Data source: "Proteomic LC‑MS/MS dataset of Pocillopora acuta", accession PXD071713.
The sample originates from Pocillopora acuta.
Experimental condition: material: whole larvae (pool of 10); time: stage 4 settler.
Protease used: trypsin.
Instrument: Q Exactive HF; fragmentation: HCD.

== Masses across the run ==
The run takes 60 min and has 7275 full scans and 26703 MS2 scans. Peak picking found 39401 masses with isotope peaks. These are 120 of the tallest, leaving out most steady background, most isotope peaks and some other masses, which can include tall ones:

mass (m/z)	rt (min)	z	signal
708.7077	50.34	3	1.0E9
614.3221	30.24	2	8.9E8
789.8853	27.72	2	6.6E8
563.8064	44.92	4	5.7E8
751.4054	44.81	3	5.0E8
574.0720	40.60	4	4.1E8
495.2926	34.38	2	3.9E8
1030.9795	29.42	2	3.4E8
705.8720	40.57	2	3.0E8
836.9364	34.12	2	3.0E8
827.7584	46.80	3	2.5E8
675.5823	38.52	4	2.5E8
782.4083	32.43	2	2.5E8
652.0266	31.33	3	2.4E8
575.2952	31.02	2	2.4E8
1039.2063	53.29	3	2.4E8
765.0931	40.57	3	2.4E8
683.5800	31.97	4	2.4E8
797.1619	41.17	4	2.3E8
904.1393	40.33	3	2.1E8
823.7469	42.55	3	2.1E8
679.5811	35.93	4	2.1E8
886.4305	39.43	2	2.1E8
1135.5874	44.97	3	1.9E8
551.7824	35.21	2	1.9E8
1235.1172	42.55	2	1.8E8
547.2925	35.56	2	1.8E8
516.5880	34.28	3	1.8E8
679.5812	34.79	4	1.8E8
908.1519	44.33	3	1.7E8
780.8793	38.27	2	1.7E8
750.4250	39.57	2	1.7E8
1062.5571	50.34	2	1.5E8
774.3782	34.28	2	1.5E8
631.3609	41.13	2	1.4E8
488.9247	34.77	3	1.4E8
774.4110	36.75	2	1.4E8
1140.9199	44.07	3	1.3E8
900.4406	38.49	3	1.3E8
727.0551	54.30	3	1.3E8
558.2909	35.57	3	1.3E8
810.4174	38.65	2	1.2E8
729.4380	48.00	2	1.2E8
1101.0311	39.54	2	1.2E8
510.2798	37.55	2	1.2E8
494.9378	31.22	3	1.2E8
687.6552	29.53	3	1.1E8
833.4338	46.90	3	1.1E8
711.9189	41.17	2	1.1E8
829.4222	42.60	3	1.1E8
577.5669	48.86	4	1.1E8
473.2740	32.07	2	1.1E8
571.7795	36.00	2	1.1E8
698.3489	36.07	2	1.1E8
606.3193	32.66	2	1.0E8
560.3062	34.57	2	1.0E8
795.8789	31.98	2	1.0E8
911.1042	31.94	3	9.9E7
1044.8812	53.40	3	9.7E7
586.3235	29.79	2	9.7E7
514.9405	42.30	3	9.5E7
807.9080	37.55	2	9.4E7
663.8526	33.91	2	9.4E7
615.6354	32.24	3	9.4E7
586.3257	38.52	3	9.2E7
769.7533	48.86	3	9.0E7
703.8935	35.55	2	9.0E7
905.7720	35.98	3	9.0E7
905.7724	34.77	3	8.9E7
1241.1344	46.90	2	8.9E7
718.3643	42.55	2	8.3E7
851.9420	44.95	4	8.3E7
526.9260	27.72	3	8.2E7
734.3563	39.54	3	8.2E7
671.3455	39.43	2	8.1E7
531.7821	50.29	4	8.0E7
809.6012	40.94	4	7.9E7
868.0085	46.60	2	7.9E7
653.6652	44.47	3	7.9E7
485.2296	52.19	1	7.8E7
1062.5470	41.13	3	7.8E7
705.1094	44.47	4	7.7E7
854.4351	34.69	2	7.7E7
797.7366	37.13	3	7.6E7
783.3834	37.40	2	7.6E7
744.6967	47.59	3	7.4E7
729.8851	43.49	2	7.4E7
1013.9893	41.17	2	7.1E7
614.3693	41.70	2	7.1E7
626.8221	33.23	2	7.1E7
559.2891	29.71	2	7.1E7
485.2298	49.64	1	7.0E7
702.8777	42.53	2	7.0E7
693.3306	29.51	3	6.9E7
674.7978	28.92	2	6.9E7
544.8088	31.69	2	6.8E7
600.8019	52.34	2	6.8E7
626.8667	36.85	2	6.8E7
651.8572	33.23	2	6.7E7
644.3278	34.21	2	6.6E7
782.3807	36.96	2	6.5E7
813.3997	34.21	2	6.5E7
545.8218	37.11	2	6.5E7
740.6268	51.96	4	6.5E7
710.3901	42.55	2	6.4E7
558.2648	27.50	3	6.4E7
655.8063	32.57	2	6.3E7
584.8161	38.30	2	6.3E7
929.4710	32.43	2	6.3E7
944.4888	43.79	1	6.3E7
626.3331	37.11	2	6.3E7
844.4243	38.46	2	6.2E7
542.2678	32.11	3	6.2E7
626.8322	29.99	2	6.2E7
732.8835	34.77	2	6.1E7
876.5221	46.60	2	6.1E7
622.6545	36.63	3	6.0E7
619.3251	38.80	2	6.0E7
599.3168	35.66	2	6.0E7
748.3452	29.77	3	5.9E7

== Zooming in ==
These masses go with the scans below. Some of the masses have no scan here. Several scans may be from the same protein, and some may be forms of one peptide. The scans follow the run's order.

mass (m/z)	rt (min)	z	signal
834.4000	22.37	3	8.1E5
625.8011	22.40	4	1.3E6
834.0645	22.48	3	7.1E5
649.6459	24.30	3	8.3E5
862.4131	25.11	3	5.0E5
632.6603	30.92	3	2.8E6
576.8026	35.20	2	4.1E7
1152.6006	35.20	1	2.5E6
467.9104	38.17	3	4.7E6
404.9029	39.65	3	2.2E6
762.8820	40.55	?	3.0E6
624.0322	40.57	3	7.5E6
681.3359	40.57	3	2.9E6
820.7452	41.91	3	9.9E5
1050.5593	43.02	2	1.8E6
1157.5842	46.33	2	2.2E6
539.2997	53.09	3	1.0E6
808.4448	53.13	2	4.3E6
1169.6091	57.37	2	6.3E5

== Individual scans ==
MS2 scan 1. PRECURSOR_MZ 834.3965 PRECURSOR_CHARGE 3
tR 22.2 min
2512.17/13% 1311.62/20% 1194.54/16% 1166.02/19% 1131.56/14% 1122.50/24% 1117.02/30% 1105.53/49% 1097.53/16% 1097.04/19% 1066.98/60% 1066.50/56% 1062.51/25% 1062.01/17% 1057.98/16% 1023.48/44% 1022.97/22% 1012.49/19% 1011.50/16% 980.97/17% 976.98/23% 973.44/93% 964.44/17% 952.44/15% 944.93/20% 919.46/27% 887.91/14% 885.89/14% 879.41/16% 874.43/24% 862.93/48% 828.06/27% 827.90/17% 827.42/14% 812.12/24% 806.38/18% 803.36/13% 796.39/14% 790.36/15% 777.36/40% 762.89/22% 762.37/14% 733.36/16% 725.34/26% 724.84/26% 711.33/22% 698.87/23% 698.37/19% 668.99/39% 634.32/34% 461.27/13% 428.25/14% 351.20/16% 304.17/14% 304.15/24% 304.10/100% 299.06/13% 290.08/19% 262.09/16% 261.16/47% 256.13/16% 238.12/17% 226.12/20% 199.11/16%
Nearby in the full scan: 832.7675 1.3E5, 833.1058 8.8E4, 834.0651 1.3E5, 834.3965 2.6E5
ID: LGPTSVGNYYHGQDHEGQVTVNK isolated at M+1 (prob. 0.65)
Ion assignments: {"int. GPT-18": 238.12, "int. GPT": 256.13, "y2": 261.16, "b4-18": 351.20, "y4": 461.27, "y13^2": 724.84, "y21^3": 777.36, "y14^2": 806.38, "prec-18^3": 828.06, "y15-17^2": 879.41, "y15^2": 887.91, "y16^2": 944.93, "y17-18^2": 964.44, "y17^2": 973.44, "y9": 1011.50, "y18^2": 1022.97, "y18^2 13C": 1023.48, "y19-17^2": 1057.98, "y19^2": 1066.50, "y20^2": 1117.02, "y12": 1311.62}

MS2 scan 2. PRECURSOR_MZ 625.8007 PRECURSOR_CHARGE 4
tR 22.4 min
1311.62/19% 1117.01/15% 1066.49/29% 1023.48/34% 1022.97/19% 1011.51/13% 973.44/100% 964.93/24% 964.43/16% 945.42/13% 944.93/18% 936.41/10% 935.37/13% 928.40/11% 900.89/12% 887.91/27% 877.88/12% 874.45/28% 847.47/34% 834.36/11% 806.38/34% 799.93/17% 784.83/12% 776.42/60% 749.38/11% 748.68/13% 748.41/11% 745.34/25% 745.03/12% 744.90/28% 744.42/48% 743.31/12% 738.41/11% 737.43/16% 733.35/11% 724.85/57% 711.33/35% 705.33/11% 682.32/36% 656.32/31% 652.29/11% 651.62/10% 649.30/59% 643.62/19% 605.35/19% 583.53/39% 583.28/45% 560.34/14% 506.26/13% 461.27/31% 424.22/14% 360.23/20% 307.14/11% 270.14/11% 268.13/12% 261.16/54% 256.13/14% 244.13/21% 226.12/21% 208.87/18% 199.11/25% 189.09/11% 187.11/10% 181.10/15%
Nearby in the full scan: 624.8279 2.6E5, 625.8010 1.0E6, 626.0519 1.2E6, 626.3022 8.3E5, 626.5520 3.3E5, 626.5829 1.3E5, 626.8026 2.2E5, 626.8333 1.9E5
ID: LGPTSVGNYYHGQDHEGQVTVNK (prob. 0.99)
Ion assignments: {"int. PT-18": 181.10, "int. SV": 187.11, "int. TS": 189.09, "int. PT": 199.11, "y2-17": 244.13, "int. GPT": 256.13, "y2": 261.16, "y3": 360.23, "y4": 461.27, "y9^2": 506.26, "y5": 560.34, "y21^4": 583.28, "y21^4 13C": 583.53, "y17^3": 649.30, "y12^2": 656.32, "y18^3": 682.32, "y19^3": 711.33, "y13^2": 724.85, "b14^2": 745.34, "y14^2": 806.38, "y8": 874.45, "y15^2": 887.91, "y16-17^2": 936.41, "y16^2": 944.93, "y17-18^2": 964.43, "y17-17^2": 964.93, "y17^2": 973.44, "y9": 1011.51, "y18^2": 1022.97, "y18^2 13C": 1023.48, "y19^2": 1066.49, "y20^2": 1117.01, "y12": 1311.62}

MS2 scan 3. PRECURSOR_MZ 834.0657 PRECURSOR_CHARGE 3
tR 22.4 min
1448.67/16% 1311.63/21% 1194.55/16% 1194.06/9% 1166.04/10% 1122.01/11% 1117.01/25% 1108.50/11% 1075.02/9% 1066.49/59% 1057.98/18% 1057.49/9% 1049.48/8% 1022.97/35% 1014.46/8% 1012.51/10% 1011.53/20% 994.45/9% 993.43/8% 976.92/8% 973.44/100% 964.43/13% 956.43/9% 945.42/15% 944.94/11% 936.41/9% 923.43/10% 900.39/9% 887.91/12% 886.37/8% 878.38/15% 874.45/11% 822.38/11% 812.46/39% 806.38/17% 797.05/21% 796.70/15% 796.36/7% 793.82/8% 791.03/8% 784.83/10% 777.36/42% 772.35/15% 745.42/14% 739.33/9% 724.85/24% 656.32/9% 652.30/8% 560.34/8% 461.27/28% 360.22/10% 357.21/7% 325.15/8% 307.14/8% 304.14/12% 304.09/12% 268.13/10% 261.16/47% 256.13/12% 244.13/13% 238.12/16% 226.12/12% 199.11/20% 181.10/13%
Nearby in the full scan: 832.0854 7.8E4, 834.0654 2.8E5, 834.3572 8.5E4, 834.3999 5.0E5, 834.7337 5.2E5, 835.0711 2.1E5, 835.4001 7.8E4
Same neutral mass as scan 2, in a different charge state and at about the same time. Recurring here: scan 2's y13^2, y14^2, y15^2, y16^2, y17^2, y18^2, y19^2 and y20^2.
ID: LGPTSVGNYYHGQDHEGQVTVNK (prob. 0.99)
Ion assignments: {"int. PT-18": 181.10, "int. PT": 199.11, "int. GPT-18": 238.12, "y2-17": 244.13, "int. GPT": 256.13, "y2": 261.16, "y3": 360.22, "y4": 461.27, "y5": 560.34, "y12^2": 656.32, "y13^2": 724.85, "y7": 745.42, "y21^3": 777.36, "y14^2": 806.38, "y8": 874.45, "b16^2": 878.38, "y15^2": 887.91, "y16-17^2": 936.41, "y16^2": 944.94, "y17-18^2": 964.43, "y17^2": 973.44, "y9": 1011.53, "y18-17^2": 1014.46, "y18^2": 1022.97, "y19-18^2": 1057.49, "y19-17^2": 1057.98, "y19^2": 1066.49, "y20-17^2": 1108.50, "y20^2": 1117.01, "y22^2": 1194.06, "y12": 1311.63, "y13": 1448.67}

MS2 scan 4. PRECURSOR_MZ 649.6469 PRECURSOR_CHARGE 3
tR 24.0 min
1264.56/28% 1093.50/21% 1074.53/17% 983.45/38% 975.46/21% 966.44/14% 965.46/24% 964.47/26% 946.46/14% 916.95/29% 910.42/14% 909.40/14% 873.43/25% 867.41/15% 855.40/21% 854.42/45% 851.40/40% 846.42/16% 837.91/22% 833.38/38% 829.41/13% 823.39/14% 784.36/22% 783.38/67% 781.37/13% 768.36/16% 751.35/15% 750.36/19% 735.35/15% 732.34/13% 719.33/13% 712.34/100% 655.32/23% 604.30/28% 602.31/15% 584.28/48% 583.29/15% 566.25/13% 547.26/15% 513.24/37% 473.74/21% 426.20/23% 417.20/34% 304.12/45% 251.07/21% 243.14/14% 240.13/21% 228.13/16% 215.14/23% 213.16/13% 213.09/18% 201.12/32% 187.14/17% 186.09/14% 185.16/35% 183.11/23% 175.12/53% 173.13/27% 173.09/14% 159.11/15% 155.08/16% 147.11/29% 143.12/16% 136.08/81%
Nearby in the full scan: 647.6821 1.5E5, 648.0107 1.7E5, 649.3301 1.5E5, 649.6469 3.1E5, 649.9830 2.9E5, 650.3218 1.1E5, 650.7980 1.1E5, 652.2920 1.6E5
ID: IPATGM[Oxidation]YTIEAAGAAGGHDK (prob. 0.99)
Ion assignments: {"imm Y": 136.08, "y1": 147.11, "int. AT-18": 155.08, "int. AT": 173.09, "int. AGG": 186.09, "int. TI-28": 187.14, "int. TI": 215.14, "int. IE": 243.14, "y5": 513.24, "y6": 584.28, "y7": 655.32, "y8": 712.34, "b7-18": 732.34, "b7": 750.36, "y9": 783.38, "y17^2": 833.38, "b8": 851.40, "y10": 854.42, "b9-18": 946.46, "b9": 964.47, "y11-18": 965.46, "y11-17": 966.44, "y11": 983.45, "b10": 1093.50}

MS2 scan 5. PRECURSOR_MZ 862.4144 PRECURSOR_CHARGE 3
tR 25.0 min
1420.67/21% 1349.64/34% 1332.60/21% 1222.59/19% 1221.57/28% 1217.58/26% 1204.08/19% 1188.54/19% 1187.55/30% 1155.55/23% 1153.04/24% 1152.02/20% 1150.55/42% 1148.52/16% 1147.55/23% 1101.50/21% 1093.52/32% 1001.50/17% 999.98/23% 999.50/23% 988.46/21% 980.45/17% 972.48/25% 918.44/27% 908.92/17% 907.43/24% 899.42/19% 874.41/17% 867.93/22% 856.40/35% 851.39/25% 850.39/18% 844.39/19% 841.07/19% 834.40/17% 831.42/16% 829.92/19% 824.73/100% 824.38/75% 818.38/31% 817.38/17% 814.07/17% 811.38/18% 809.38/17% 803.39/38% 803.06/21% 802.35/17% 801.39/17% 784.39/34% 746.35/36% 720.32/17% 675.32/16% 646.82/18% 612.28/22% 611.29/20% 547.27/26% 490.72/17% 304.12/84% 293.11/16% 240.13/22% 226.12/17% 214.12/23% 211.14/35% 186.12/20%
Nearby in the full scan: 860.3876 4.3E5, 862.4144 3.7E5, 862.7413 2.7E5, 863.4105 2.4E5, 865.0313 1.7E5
ID: IPATGM[Oxidation]YTIEAAGAAGGHDKFTSSSK isolated at M+1 (prob. 0.90)
Ion assignments: {"b2": 211.14, "y10^2": 547.27, "y12^2": 611.29, "y13^2": 646.82, "y14^2": 675.32, "y16^2": 746.35, "y25^3": 824.38, "b18-18^2": 834.40, "b8": 851.39, "prec-17^3": 856.40, "y20^2": 999.50, "b10": 1093.52, "y22^2": 1101.50, "y11": 1150.55, "y23^2": 1152.02, "y24-64^2": 1155.55, "y24^2": 1187.55, "b12-18": 1217.58, "y12": 1221.57, "y14-17": 1332.60, "y14": 1349.64, "y15": 1420.67}

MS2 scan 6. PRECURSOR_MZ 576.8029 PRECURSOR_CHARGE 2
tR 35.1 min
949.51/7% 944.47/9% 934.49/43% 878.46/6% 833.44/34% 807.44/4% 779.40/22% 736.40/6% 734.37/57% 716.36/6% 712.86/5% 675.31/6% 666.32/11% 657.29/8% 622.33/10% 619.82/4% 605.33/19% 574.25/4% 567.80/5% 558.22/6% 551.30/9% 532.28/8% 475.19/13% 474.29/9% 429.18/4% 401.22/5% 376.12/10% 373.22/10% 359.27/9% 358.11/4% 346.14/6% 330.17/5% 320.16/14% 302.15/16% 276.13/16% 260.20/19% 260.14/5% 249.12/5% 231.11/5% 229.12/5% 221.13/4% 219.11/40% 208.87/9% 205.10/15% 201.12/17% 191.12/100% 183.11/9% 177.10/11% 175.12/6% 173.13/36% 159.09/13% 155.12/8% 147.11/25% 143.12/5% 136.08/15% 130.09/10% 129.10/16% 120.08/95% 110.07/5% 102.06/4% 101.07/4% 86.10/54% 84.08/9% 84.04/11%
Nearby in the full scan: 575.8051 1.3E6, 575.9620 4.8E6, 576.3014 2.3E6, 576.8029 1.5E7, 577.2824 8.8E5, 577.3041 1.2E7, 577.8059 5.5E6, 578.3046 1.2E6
ID: AFTVEMDVIK (prob. 0.99)
Ion assignments: {"imm E-18": 84.04, "imm K-17": 84.08, "imm L/I": 86.10, "imm E": 102.06, "imm F": 120.08, "y1-18": 129.10, "y1-17": 130.09, "y1": 147.11, "int. TV-28": 173.13, "int. TV-18": 183.11, "a2": 191.12, "int. TV": 201.12, "b2": 219.11, "int. FT-28": 221.13, "int. VE": 229.12, "int. FT-18": 231.11, "int. FT": 249.12, "y2": 260.20, "b3-18": 302.15, "b3": 320.16, "int. MDV": 346.14, "int. EMD-18": 358.11, "y3": 359.27, "int. EMD": 376.12, "b4-18": 401.22, "y4": 474.29, "int. VEMD": 475.19, "y9-18^2": 532.28, "prec-18^2": 567.80, "y5": 605.33, "y6-18": 716.36, "y6": 734.37, "y7": 833.44, "y8": 934.49}

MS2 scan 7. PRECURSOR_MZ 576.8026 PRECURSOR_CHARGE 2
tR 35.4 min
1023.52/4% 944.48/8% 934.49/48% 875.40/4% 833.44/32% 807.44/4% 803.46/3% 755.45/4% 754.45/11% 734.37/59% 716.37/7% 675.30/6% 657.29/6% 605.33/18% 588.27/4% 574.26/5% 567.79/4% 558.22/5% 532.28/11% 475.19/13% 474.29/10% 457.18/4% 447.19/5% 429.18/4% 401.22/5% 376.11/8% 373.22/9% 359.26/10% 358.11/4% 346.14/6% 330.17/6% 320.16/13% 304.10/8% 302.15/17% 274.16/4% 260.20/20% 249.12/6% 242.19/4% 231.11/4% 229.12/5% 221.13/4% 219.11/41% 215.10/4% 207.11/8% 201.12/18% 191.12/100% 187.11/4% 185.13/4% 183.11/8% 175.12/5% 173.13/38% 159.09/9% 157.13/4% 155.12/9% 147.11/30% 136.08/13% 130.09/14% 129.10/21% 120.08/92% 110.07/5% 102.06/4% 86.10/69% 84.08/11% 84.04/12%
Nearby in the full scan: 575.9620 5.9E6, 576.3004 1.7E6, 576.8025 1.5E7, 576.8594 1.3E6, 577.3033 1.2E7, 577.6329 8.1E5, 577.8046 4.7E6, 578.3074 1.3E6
The same precursor as scan 6 and at about the same time. Shared peaks include scan 6's y1, y2, y3, y4, y5, y6, y7 and y8.
ID: AFTVEMDVIK (prob. 0.99)
Ion assignments: {"imm E-18": 84.04, "imm K-17": 84.08, "imm L/I": 86.10, "imm E": 102.06, "imm F": 120.08, "y1-18": 129.10, "y1-17": 130.09, "y1": 147.11, "int. TV-28": 173.13, "int. TV-18": 183.11, "int. DV-28": 187.11, "a2": 191.12, "int. TV": 201.12, "int. DV": 215.10, "b2": 219.11, "int. FT-28": 221.13, "int. VE": 229.12, "int. FT-18": 231.11, "y2-18": 242.19, "int. FT": 249.12, "y2": 260.20, "b3-18": 302.15, "b3": 320.16, "int. TVE": 330.17, "int. MDV": 346.14, "int. EMD-18": 358.11, "y3": 359.26, "int. EMD": 376.11, "b4-18": 401.22, "y4": 474.29, "int. VEMD": 475.19, "y9-18^2": 532.28, "prec-18^2": 567.79, "y5": 605.33, "y6-18": 716.37, "y6": 734.37, "y7": 833.44, "b8-18": 875.40, "y8": 934.49}

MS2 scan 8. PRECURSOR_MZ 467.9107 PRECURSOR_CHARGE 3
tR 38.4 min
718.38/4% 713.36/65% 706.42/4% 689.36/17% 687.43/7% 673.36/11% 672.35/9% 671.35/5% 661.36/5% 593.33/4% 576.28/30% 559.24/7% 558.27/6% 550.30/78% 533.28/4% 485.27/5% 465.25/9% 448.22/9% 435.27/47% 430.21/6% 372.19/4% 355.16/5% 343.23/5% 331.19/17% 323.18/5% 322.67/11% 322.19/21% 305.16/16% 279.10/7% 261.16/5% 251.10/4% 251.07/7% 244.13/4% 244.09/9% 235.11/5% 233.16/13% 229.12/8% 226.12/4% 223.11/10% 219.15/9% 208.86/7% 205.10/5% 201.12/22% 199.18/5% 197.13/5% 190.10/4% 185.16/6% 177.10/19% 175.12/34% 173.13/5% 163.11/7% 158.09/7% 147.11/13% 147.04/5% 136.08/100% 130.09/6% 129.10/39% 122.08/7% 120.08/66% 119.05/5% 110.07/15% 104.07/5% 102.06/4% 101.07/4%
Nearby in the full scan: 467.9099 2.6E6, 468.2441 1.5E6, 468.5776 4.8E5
ID: GFKDQIYDIFR (prob. 0.99)
Ion assignments: {"imm Q": 101.07, "imm F": 120.08, "imm Y": 136.08, "y1-17": 158.09, "y1": 175.12, "a2": 177.10, "int. DI-28": 201.12, "b2": 205.10, "int. DI": 229.12, "int. IF-28": 233.16, "int. DQ": 244.09, "int. KD": 244.13, "int. YD-28": 251.10, "int. IF": 261.16, "int. YD": 279.10, "y2-17": 305.16, "y2": 322.19, "int. KDQ": 372.19, "b4-18": 430.21, "y3": 435.27, "b4": 448.22, "int. KDQI": 485.27, "y4-17": 533.28, "y4": 550.30, "b5-18": 558.27, "b5": 576.28, "a6": 661.36, "b6-18": 671.35, "b6": 689.36, "y5": 713.36}

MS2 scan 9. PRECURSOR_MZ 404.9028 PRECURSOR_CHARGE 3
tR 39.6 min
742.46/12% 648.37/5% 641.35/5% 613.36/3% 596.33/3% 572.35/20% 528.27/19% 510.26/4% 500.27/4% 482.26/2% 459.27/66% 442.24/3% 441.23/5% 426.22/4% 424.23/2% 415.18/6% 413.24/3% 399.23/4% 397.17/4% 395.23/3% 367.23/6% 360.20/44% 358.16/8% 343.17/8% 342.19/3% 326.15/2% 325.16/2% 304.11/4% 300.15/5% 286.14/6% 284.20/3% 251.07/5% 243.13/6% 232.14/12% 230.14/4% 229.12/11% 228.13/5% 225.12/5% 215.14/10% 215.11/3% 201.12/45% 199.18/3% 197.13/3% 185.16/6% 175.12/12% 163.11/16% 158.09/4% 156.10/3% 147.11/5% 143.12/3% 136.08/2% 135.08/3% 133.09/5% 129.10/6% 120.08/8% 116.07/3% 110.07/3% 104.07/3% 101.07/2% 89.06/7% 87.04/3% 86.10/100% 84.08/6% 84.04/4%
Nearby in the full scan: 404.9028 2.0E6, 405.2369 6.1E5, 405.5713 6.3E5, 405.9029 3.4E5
ID: DIELGLIVQGR (prob. 0.99)
Ion assignments: {"imm E-18": 84.04, "imm L/I": 86.10, "imm Q": 101.07, "y1-17": 158.09, "y1": 175.12, "a2": 201.12, "y2-17": 215.11, "int. IE-28": 215.14, "int. IE-18": 225.12, "int. VQ": 228.13, "b2": 229.12, "y4^2": 230.14, "y2": 232.14, "int. IE": 243.13, "int. LGL": 284.20, "int. ELG": 300.15, "y3-18": 342.19, "y3-17": 343.17, "b3": 358.16, "y3": 360.20, "prec-17^3": 399.23, "int. IELG": 413.24, "y4-17": 442.24, "y4": 459.27, "a5": 500.27, "b5-18": 510.26, "b5": 528.27, "y5": 572.35, "a6": 613.36, "b6": 641.35, "y7": 742.46}

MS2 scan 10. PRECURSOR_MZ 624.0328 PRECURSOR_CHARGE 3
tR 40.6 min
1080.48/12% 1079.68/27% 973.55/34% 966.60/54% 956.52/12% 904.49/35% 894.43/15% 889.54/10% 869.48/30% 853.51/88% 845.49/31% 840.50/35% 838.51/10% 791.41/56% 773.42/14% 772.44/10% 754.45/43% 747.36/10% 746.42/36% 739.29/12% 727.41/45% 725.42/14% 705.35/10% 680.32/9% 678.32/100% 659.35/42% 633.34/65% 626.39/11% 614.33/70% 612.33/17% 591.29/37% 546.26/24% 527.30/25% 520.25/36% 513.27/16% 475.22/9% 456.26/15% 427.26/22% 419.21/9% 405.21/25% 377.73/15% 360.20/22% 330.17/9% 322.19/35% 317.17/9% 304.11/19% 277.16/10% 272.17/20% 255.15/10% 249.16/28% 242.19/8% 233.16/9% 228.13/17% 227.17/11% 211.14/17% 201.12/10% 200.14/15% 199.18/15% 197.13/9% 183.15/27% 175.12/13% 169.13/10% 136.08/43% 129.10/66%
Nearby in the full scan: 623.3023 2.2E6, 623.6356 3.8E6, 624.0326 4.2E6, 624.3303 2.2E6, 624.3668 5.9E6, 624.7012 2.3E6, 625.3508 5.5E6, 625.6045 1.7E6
ID: KLPTSVQVILLSATM[Oxidation]PR (prob. 0.99)
Ion assignments: {"y1": 175.12, "b2": 242.19, "y2-17": 255.15, "y2": 272.17, "b7^2": 377.73, "y3": 419.21, "b8^2": 427.26, "y4-64": 456.26, "int. PTSVQ": 513.27, "y4": 520.25, "y5-64": 527.30, "y5": 591.29, "int. PTSVQV": 612.33, "y6-64": 614.33, "b6": 626.39, "y6": 678.32, "y7-64": 727.41, "b7": 754.45, "y7": 791.41, "y8-64": 840.50, "b8": 853.51, "y8": 904.49, "b9": 966.60, "b10": 1079.68}

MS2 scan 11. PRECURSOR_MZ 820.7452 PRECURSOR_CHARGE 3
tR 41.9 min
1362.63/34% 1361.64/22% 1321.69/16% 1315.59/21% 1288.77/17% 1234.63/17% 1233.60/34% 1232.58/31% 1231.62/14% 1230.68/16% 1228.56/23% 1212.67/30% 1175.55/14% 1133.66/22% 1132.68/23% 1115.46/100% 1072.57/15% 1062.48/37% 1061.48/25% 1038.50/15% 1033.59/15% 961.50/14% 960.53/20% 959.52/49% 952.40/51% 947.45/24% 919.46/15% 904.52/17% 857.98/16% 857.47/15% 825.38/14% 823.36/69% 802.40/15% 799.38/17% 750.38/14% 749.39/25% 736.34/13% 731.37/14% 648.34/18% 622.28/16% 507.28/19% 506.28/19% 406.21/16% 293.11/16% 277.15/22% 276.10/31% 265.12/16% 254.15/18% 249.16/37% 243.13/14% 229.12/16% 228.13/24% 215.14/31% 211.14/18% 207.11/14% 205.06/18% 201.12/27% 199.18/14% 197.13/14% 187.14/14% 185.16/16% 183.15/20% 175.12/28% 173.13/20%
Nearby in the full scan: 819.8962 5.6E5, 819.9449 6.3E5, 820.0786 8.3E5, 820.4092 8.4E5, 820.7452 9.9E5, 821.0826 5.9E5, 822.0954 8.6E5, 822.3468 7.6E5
ID: ADKYGITPLLASIYESNTDC[Carbamidomethyl]VK isolated at M+2 (prob. 0.99)
Ion assignments: {"y3": 406.21, "y5": 622.28, "b6": 648.34, "b7-18": 731.37, "y6": 736.34, "b7": 749.39, "y7": 823.36, "y8": 952.40, "b9": 959.52, "y9": 1115.46, "b12-18": 1212.67, "y10": 1228.56, "b12": 1230.68, "y11": 1315.59}

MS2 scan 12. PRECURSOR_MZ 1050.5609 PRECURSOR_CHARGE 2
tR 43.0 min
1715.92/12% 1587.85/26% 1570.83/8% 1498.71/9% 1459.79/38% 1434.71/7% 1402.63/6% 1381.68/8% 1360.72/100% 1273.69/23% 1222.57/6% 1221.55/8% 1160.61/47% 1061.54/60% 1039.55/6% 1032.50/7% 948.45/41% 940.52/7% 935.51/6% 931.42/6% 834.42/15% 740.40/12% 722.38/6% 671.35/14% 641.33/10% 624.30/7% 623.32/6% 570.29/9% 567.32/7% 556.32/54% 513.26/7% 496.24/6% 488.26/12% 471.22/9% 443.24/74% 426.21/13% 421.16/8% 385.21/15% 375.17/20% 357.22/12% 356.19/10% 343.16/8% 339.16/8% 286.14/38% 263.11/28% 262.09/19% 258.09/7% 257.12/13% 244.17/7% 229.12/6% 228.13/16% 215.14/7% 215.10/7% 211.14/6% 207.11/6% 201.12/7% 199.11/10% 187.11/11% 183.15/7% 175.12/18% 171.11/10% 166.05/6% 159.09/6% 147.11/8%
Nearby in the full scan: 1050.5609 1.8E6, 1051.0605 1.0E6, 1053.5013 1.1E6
ID: GIDVQQVSLVINYDLPGNR (prob. 0.99)
Ion assignments: {"b2": 171.11, "y1": 175.12, "int. LP-28": 183.15, "int. VS": 187.11, "int. SL": 201.12, "int. LP": 211.14, "int. DV": 215.10, "int. VQ": 228.13, "int. ID": 229.12, "int. QQ": 257.12, "b3": 286.14, "int. DVQ": 343.16, "int. VQQ": 356.19, "a4": 357.22, "b4": 385.21, "y4-17": 426.21, "y4": 443.24, "b5-17": 496.24, "b5": 513.26, "y5": 556.32, "b6-18": 623.32, "b6-17": 624.30, "b6": 641.33, "y6": 671.35, "b7-18": 722.38, "b7": 740.40, "y7": 834.42, "y8-17": 931.42, "y8": 948.45, "y9": 1061.54, "y10": 1160.61, "y11": 1273.69, "y12": 1360.72, "y13": 1459.79, "y14-17": 1570.83, "y14": 1587.85, "y15": 1715.92}

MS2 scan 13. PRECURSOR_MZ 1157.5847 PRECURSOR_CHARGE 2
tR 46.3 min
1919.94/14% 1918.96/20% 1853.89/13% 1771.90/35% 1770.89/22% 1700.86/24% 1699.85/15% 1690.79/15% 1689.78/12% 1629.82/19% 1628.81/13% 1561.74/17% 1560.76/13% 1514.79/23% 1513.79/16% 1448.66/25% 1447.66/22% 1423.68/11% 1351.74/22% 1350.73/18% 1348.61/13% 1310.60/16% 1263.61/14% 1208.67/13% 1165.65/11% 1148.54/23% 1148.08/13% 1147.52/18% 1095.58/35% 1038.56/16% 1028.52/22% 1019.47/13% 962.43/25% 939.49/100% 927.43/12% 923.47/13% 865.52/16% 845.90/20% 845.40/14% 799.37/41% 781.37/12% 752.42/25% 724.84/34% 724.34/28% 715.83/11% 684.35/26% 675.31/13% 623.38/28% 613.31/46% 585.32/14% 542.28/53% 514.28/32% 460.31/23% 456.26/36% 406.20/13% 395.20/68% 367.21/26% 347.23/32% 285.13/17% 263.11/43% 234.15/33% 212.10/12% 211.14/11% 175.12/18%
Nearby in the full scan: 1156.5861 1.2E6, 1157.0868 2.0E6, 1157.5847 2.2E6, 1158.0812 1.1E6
ID: SGIHFAADYGQSNVIEYLLSK isolated at M+2 (prob. 0.50); else SGIHFAADYGQSNVIEYLISK isolated at M+2 (prob. 0.50)
The sequence fits with Ile and with Leu.
Ion assignments (first sequence): {"y2": 234.15, "int. HF": 285.13, "y3": 347.23, "a4": 367.21, "b4": 395.20, "y4": 460.31, "a5": 514.28, "b5": 542.28, "a6": 585.32, "b6": 613.31, "y5": 623.38, "b7": 684.35, "b14-17^2": 715.83, "b14^2": 724.34, "b14^2 13C": 724.84, "y6": 752.42, "b8-18": 781.37, "b8": 799.37, "b16^2": 845.40, "b16^2 13C": 845.90, "b9": 962.43, "b10": 1019.47, "b11": 1147.52, "prec-17^2": 1148.08, "b11 13C": 1148.54, "y10": 1165.65, "b13": 1348.61, "y12": 1350.73, "y12 13C": 1351.74, "b14": 1447.66, "b14 13C": 1448.66, "y13": 1513.79, "y13 13C": 1514.79, "b15": 1560.76, "y14": 1628.81, "y14 13C": 1629.82, "b16": 1689.78, "b16 13C": 1690.79, "y15": 1699.85, "y15 13C": 1700.86, "y16": 1770.89, "y16 13C": 1771.90}

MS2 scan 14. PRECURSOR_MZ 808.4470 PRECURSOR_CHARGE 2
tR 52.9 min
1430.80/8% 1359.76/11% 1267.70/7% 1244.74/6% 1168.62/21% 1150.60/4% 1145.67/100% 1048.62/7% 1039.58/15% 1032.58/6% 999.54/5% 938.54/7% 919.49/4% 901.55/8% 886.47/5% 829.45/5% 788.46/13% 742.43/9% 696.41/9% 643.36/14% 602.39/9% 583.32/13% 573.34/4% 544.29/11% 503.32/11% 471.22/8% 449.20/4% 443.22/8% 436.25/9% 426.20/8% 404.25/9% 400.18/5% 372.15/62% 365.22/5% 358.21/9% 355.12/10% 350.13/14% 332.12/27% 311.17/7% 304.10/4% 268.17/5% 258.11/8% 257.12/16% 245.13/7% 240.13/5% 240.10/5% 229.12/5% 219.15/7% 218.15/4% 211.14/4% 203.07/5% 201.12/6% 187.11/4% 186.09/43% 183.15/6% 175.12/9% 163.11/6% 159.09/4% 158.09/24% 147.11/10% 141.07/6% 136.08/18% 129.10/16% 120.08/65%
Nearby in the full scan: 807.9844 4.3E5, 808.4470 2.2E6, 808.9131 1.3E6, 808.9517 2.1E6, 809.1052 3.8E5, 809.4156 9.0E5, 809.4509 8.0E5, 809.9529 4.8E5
ID: NAADVPFLWVVSGIK (prob. 0.99)
Ion assignments: {"imm F": 120.08, "y1-18": 129.10, "y1": 147.11, "a2": 158.09, "imm W": 159.09, "b2": 186.09, "int. VS": 187.11, "b3-17": 240.10, "int. PF": 245.13, "b3": 257.12, "int. AAD": 258.11, "b4-17": 355.12, "int. PFL": 358.21, "b4": 372.15, "y4": 404.25, "a5": 443.22, "b5": 471.22, "y5": 503.32, "int. PFLW": 544.29, "y10^2": 573.34, "y6": 602.39, "int. PFLWV": 643.36, "int. PFLWVV": 742.43, "y7": 788.46, "y8": 901.55, "y9": 1048.62, "y10": 1145.67, "y11": 1244.74, "y12": 1359.76, "y13": 1430.80}
Apparently also in the isolation window: DSFVETELIFAFAK (2+, m/z 808.91): b2 203.07, y2 218.15, b3 350.13, y3 365.22, y4 436.25, b4 449.20, y6 696.41, y9 1039.58, y10 1168.62, y11 1267.70

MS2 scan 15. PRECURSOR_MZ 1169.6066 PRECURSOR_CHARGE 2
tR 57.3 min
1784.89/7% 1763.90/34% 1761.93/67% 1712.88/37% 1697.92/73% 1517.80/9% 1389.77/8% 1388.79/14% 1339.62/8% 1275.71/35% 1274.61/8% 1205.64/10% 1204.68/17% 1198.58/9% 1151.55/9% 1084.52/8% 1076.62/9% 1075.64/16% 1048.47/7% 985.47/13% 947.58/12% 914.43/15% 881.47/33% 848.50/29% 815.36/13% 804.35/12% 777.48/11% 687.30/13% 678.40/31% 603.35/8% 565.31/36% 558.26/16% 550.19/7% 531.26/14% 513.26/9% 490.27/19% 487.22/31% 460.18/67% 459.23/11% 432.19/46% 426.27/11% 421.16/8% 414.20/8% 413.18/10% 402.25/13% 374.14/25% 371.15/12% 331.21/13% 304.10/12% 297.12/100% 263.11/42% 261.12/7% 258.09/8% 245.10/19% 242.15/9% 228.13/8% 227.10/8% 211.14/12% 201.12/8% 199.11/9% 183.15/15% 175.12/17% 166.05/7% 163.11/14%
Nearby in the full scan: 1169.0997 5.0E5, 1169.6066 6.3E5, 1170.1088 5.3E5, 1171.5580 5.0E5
ID: QGQYVPM[Oxidation]EIAEQVAVIYAGVR isolated at M+1 (prob. 0.90)
Ion assignments: {"y1": 175.12, "int. QV": 228.13, "int. PM[Oxidation]": 245.10, "b3-17": 297.12, "y3": 331.21, "int. PM[Oxidation]E": 374.14, "y4": 402.25, "b4-17": 460.18, "y5": 565.31, "y6": 678.40, "y7": 777.48, "y8": 848.50, "y16^2": 881.47, "y9": 947.58, "y10": 1075.64, "b11-64": 1198.58, "y11": 1204.68, "y12": 1275.71, "y13": 1388.79, "y16-64": 1697.92, "y16": 1761.93}

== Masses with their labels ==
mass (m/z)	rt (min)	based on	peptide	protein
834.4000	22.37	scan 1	LGPTSVGNYYHGQDHEGQVTVNK isolated at M+1 (uncertain)	Uncharacterized protein (A0A3M6V379), if the peptide is right
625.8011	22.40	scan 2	LGPTSVGNYYHGQDHEGQVTVNK	Uncharacterized protein (A0A3M6V379)
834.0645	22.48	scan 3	LGPTSVGNYYHGQDHEGQVTVNK	Uncharacterized protein (A0A3M6V379)
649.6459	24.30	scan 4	IPATGM[Oxidation]YTIEAAGAAGGHDK	Uncharacterized protein (A0A3M6V379)
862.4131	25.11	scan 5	IPATGM[Oxidation]YTIEAAGAAGGHDKFTSSSK isolated at M+1	Uncharacterized protein (A0A3M6V379)
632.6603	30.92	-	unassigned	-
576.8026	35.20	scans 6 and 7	AFTVEMDVIK	Uncharacterized protein (A0A3M6T7L0)
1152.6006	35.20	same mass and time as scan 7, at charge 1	AFTVEMDVIK	Uncharacterized protein (A0A3M6T7L0)
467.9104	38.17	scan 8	GFKDQIYDIFR	RNA helicase (A0A3M6TQ04)
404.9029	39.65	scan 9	DIELGLIVQGR	Uncharacterized protein (A0A3M6T7L0)
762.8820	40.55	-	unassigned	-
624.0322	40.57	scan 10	KLPTSVQVILLSATM[Oxidation]PR	RNA helicase (A0A3M6TQ04)
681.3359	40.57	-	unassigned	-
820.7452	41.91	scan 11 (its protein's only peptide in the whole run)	ADKYGITPLLASIYESNTDC[Carbamidomethyl]VK isolated at M+2	Uncharacterized protein (A0A3M6UFP8) (rests on one peptide)
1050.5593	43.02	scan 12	GIDVQQVSLVINYDLPGNR	RNA helicase (A0A3M6TQ04)
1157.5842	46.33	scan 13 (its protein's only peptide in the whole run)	SGIHFAADYGQSNVIEYLLSK isolated at M+2 (I or L uncertain)	Uncharacterized protein (A0A3M6UFP8) (rests on one peptide)
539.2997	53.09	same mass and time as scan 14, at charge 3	NAADVPFLWVVSGIK	Uncharacterized protein (A0A3M6V379)
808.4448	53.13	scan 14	NAADVPFLWVVSGIK	Uncharacterized protein (A0A3M6V379)
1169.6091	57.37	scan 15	QGQYVPM[Oxidation]EIAEQVAVIYAGVR isolated at M+1	ATP synthase subunit alpha (A0AAU9VMV7)

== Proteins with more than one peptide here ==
- Scans 2, 3, 4, 5 and 14: 4 peptides of Uncharacterized protein (pdam_00019317, A0A3M6V379, Pocillopora damicornis). These scans cover residues 121-135, 266-288 and 295-320 of its 539 residues. Scan 1 may belong here too.
- Scans 6, 7 and 9: 2 peptides of Uncharacterized protein (pdam_00022624, A0A3M6T7L0, Pocillopora damicornis). These scans cover residues 140-149 and 246-256 of its 395 residues.
- Scans 8, 10 and 12: 3 peptides of RNA helicase (pdam_00023652, A0A3M6TQ04, Pocillopora damicornis). These scans cover residues 203-230 and 347-365 of its 418 residues.
- Scans 11 and 13: 2 peptides of Uncharacterized protein (pdam_00013786, A0A3M6UFP8, Pocillopora damicornis). These scans cover residues 37-57 and 64-85 of its 118 residues.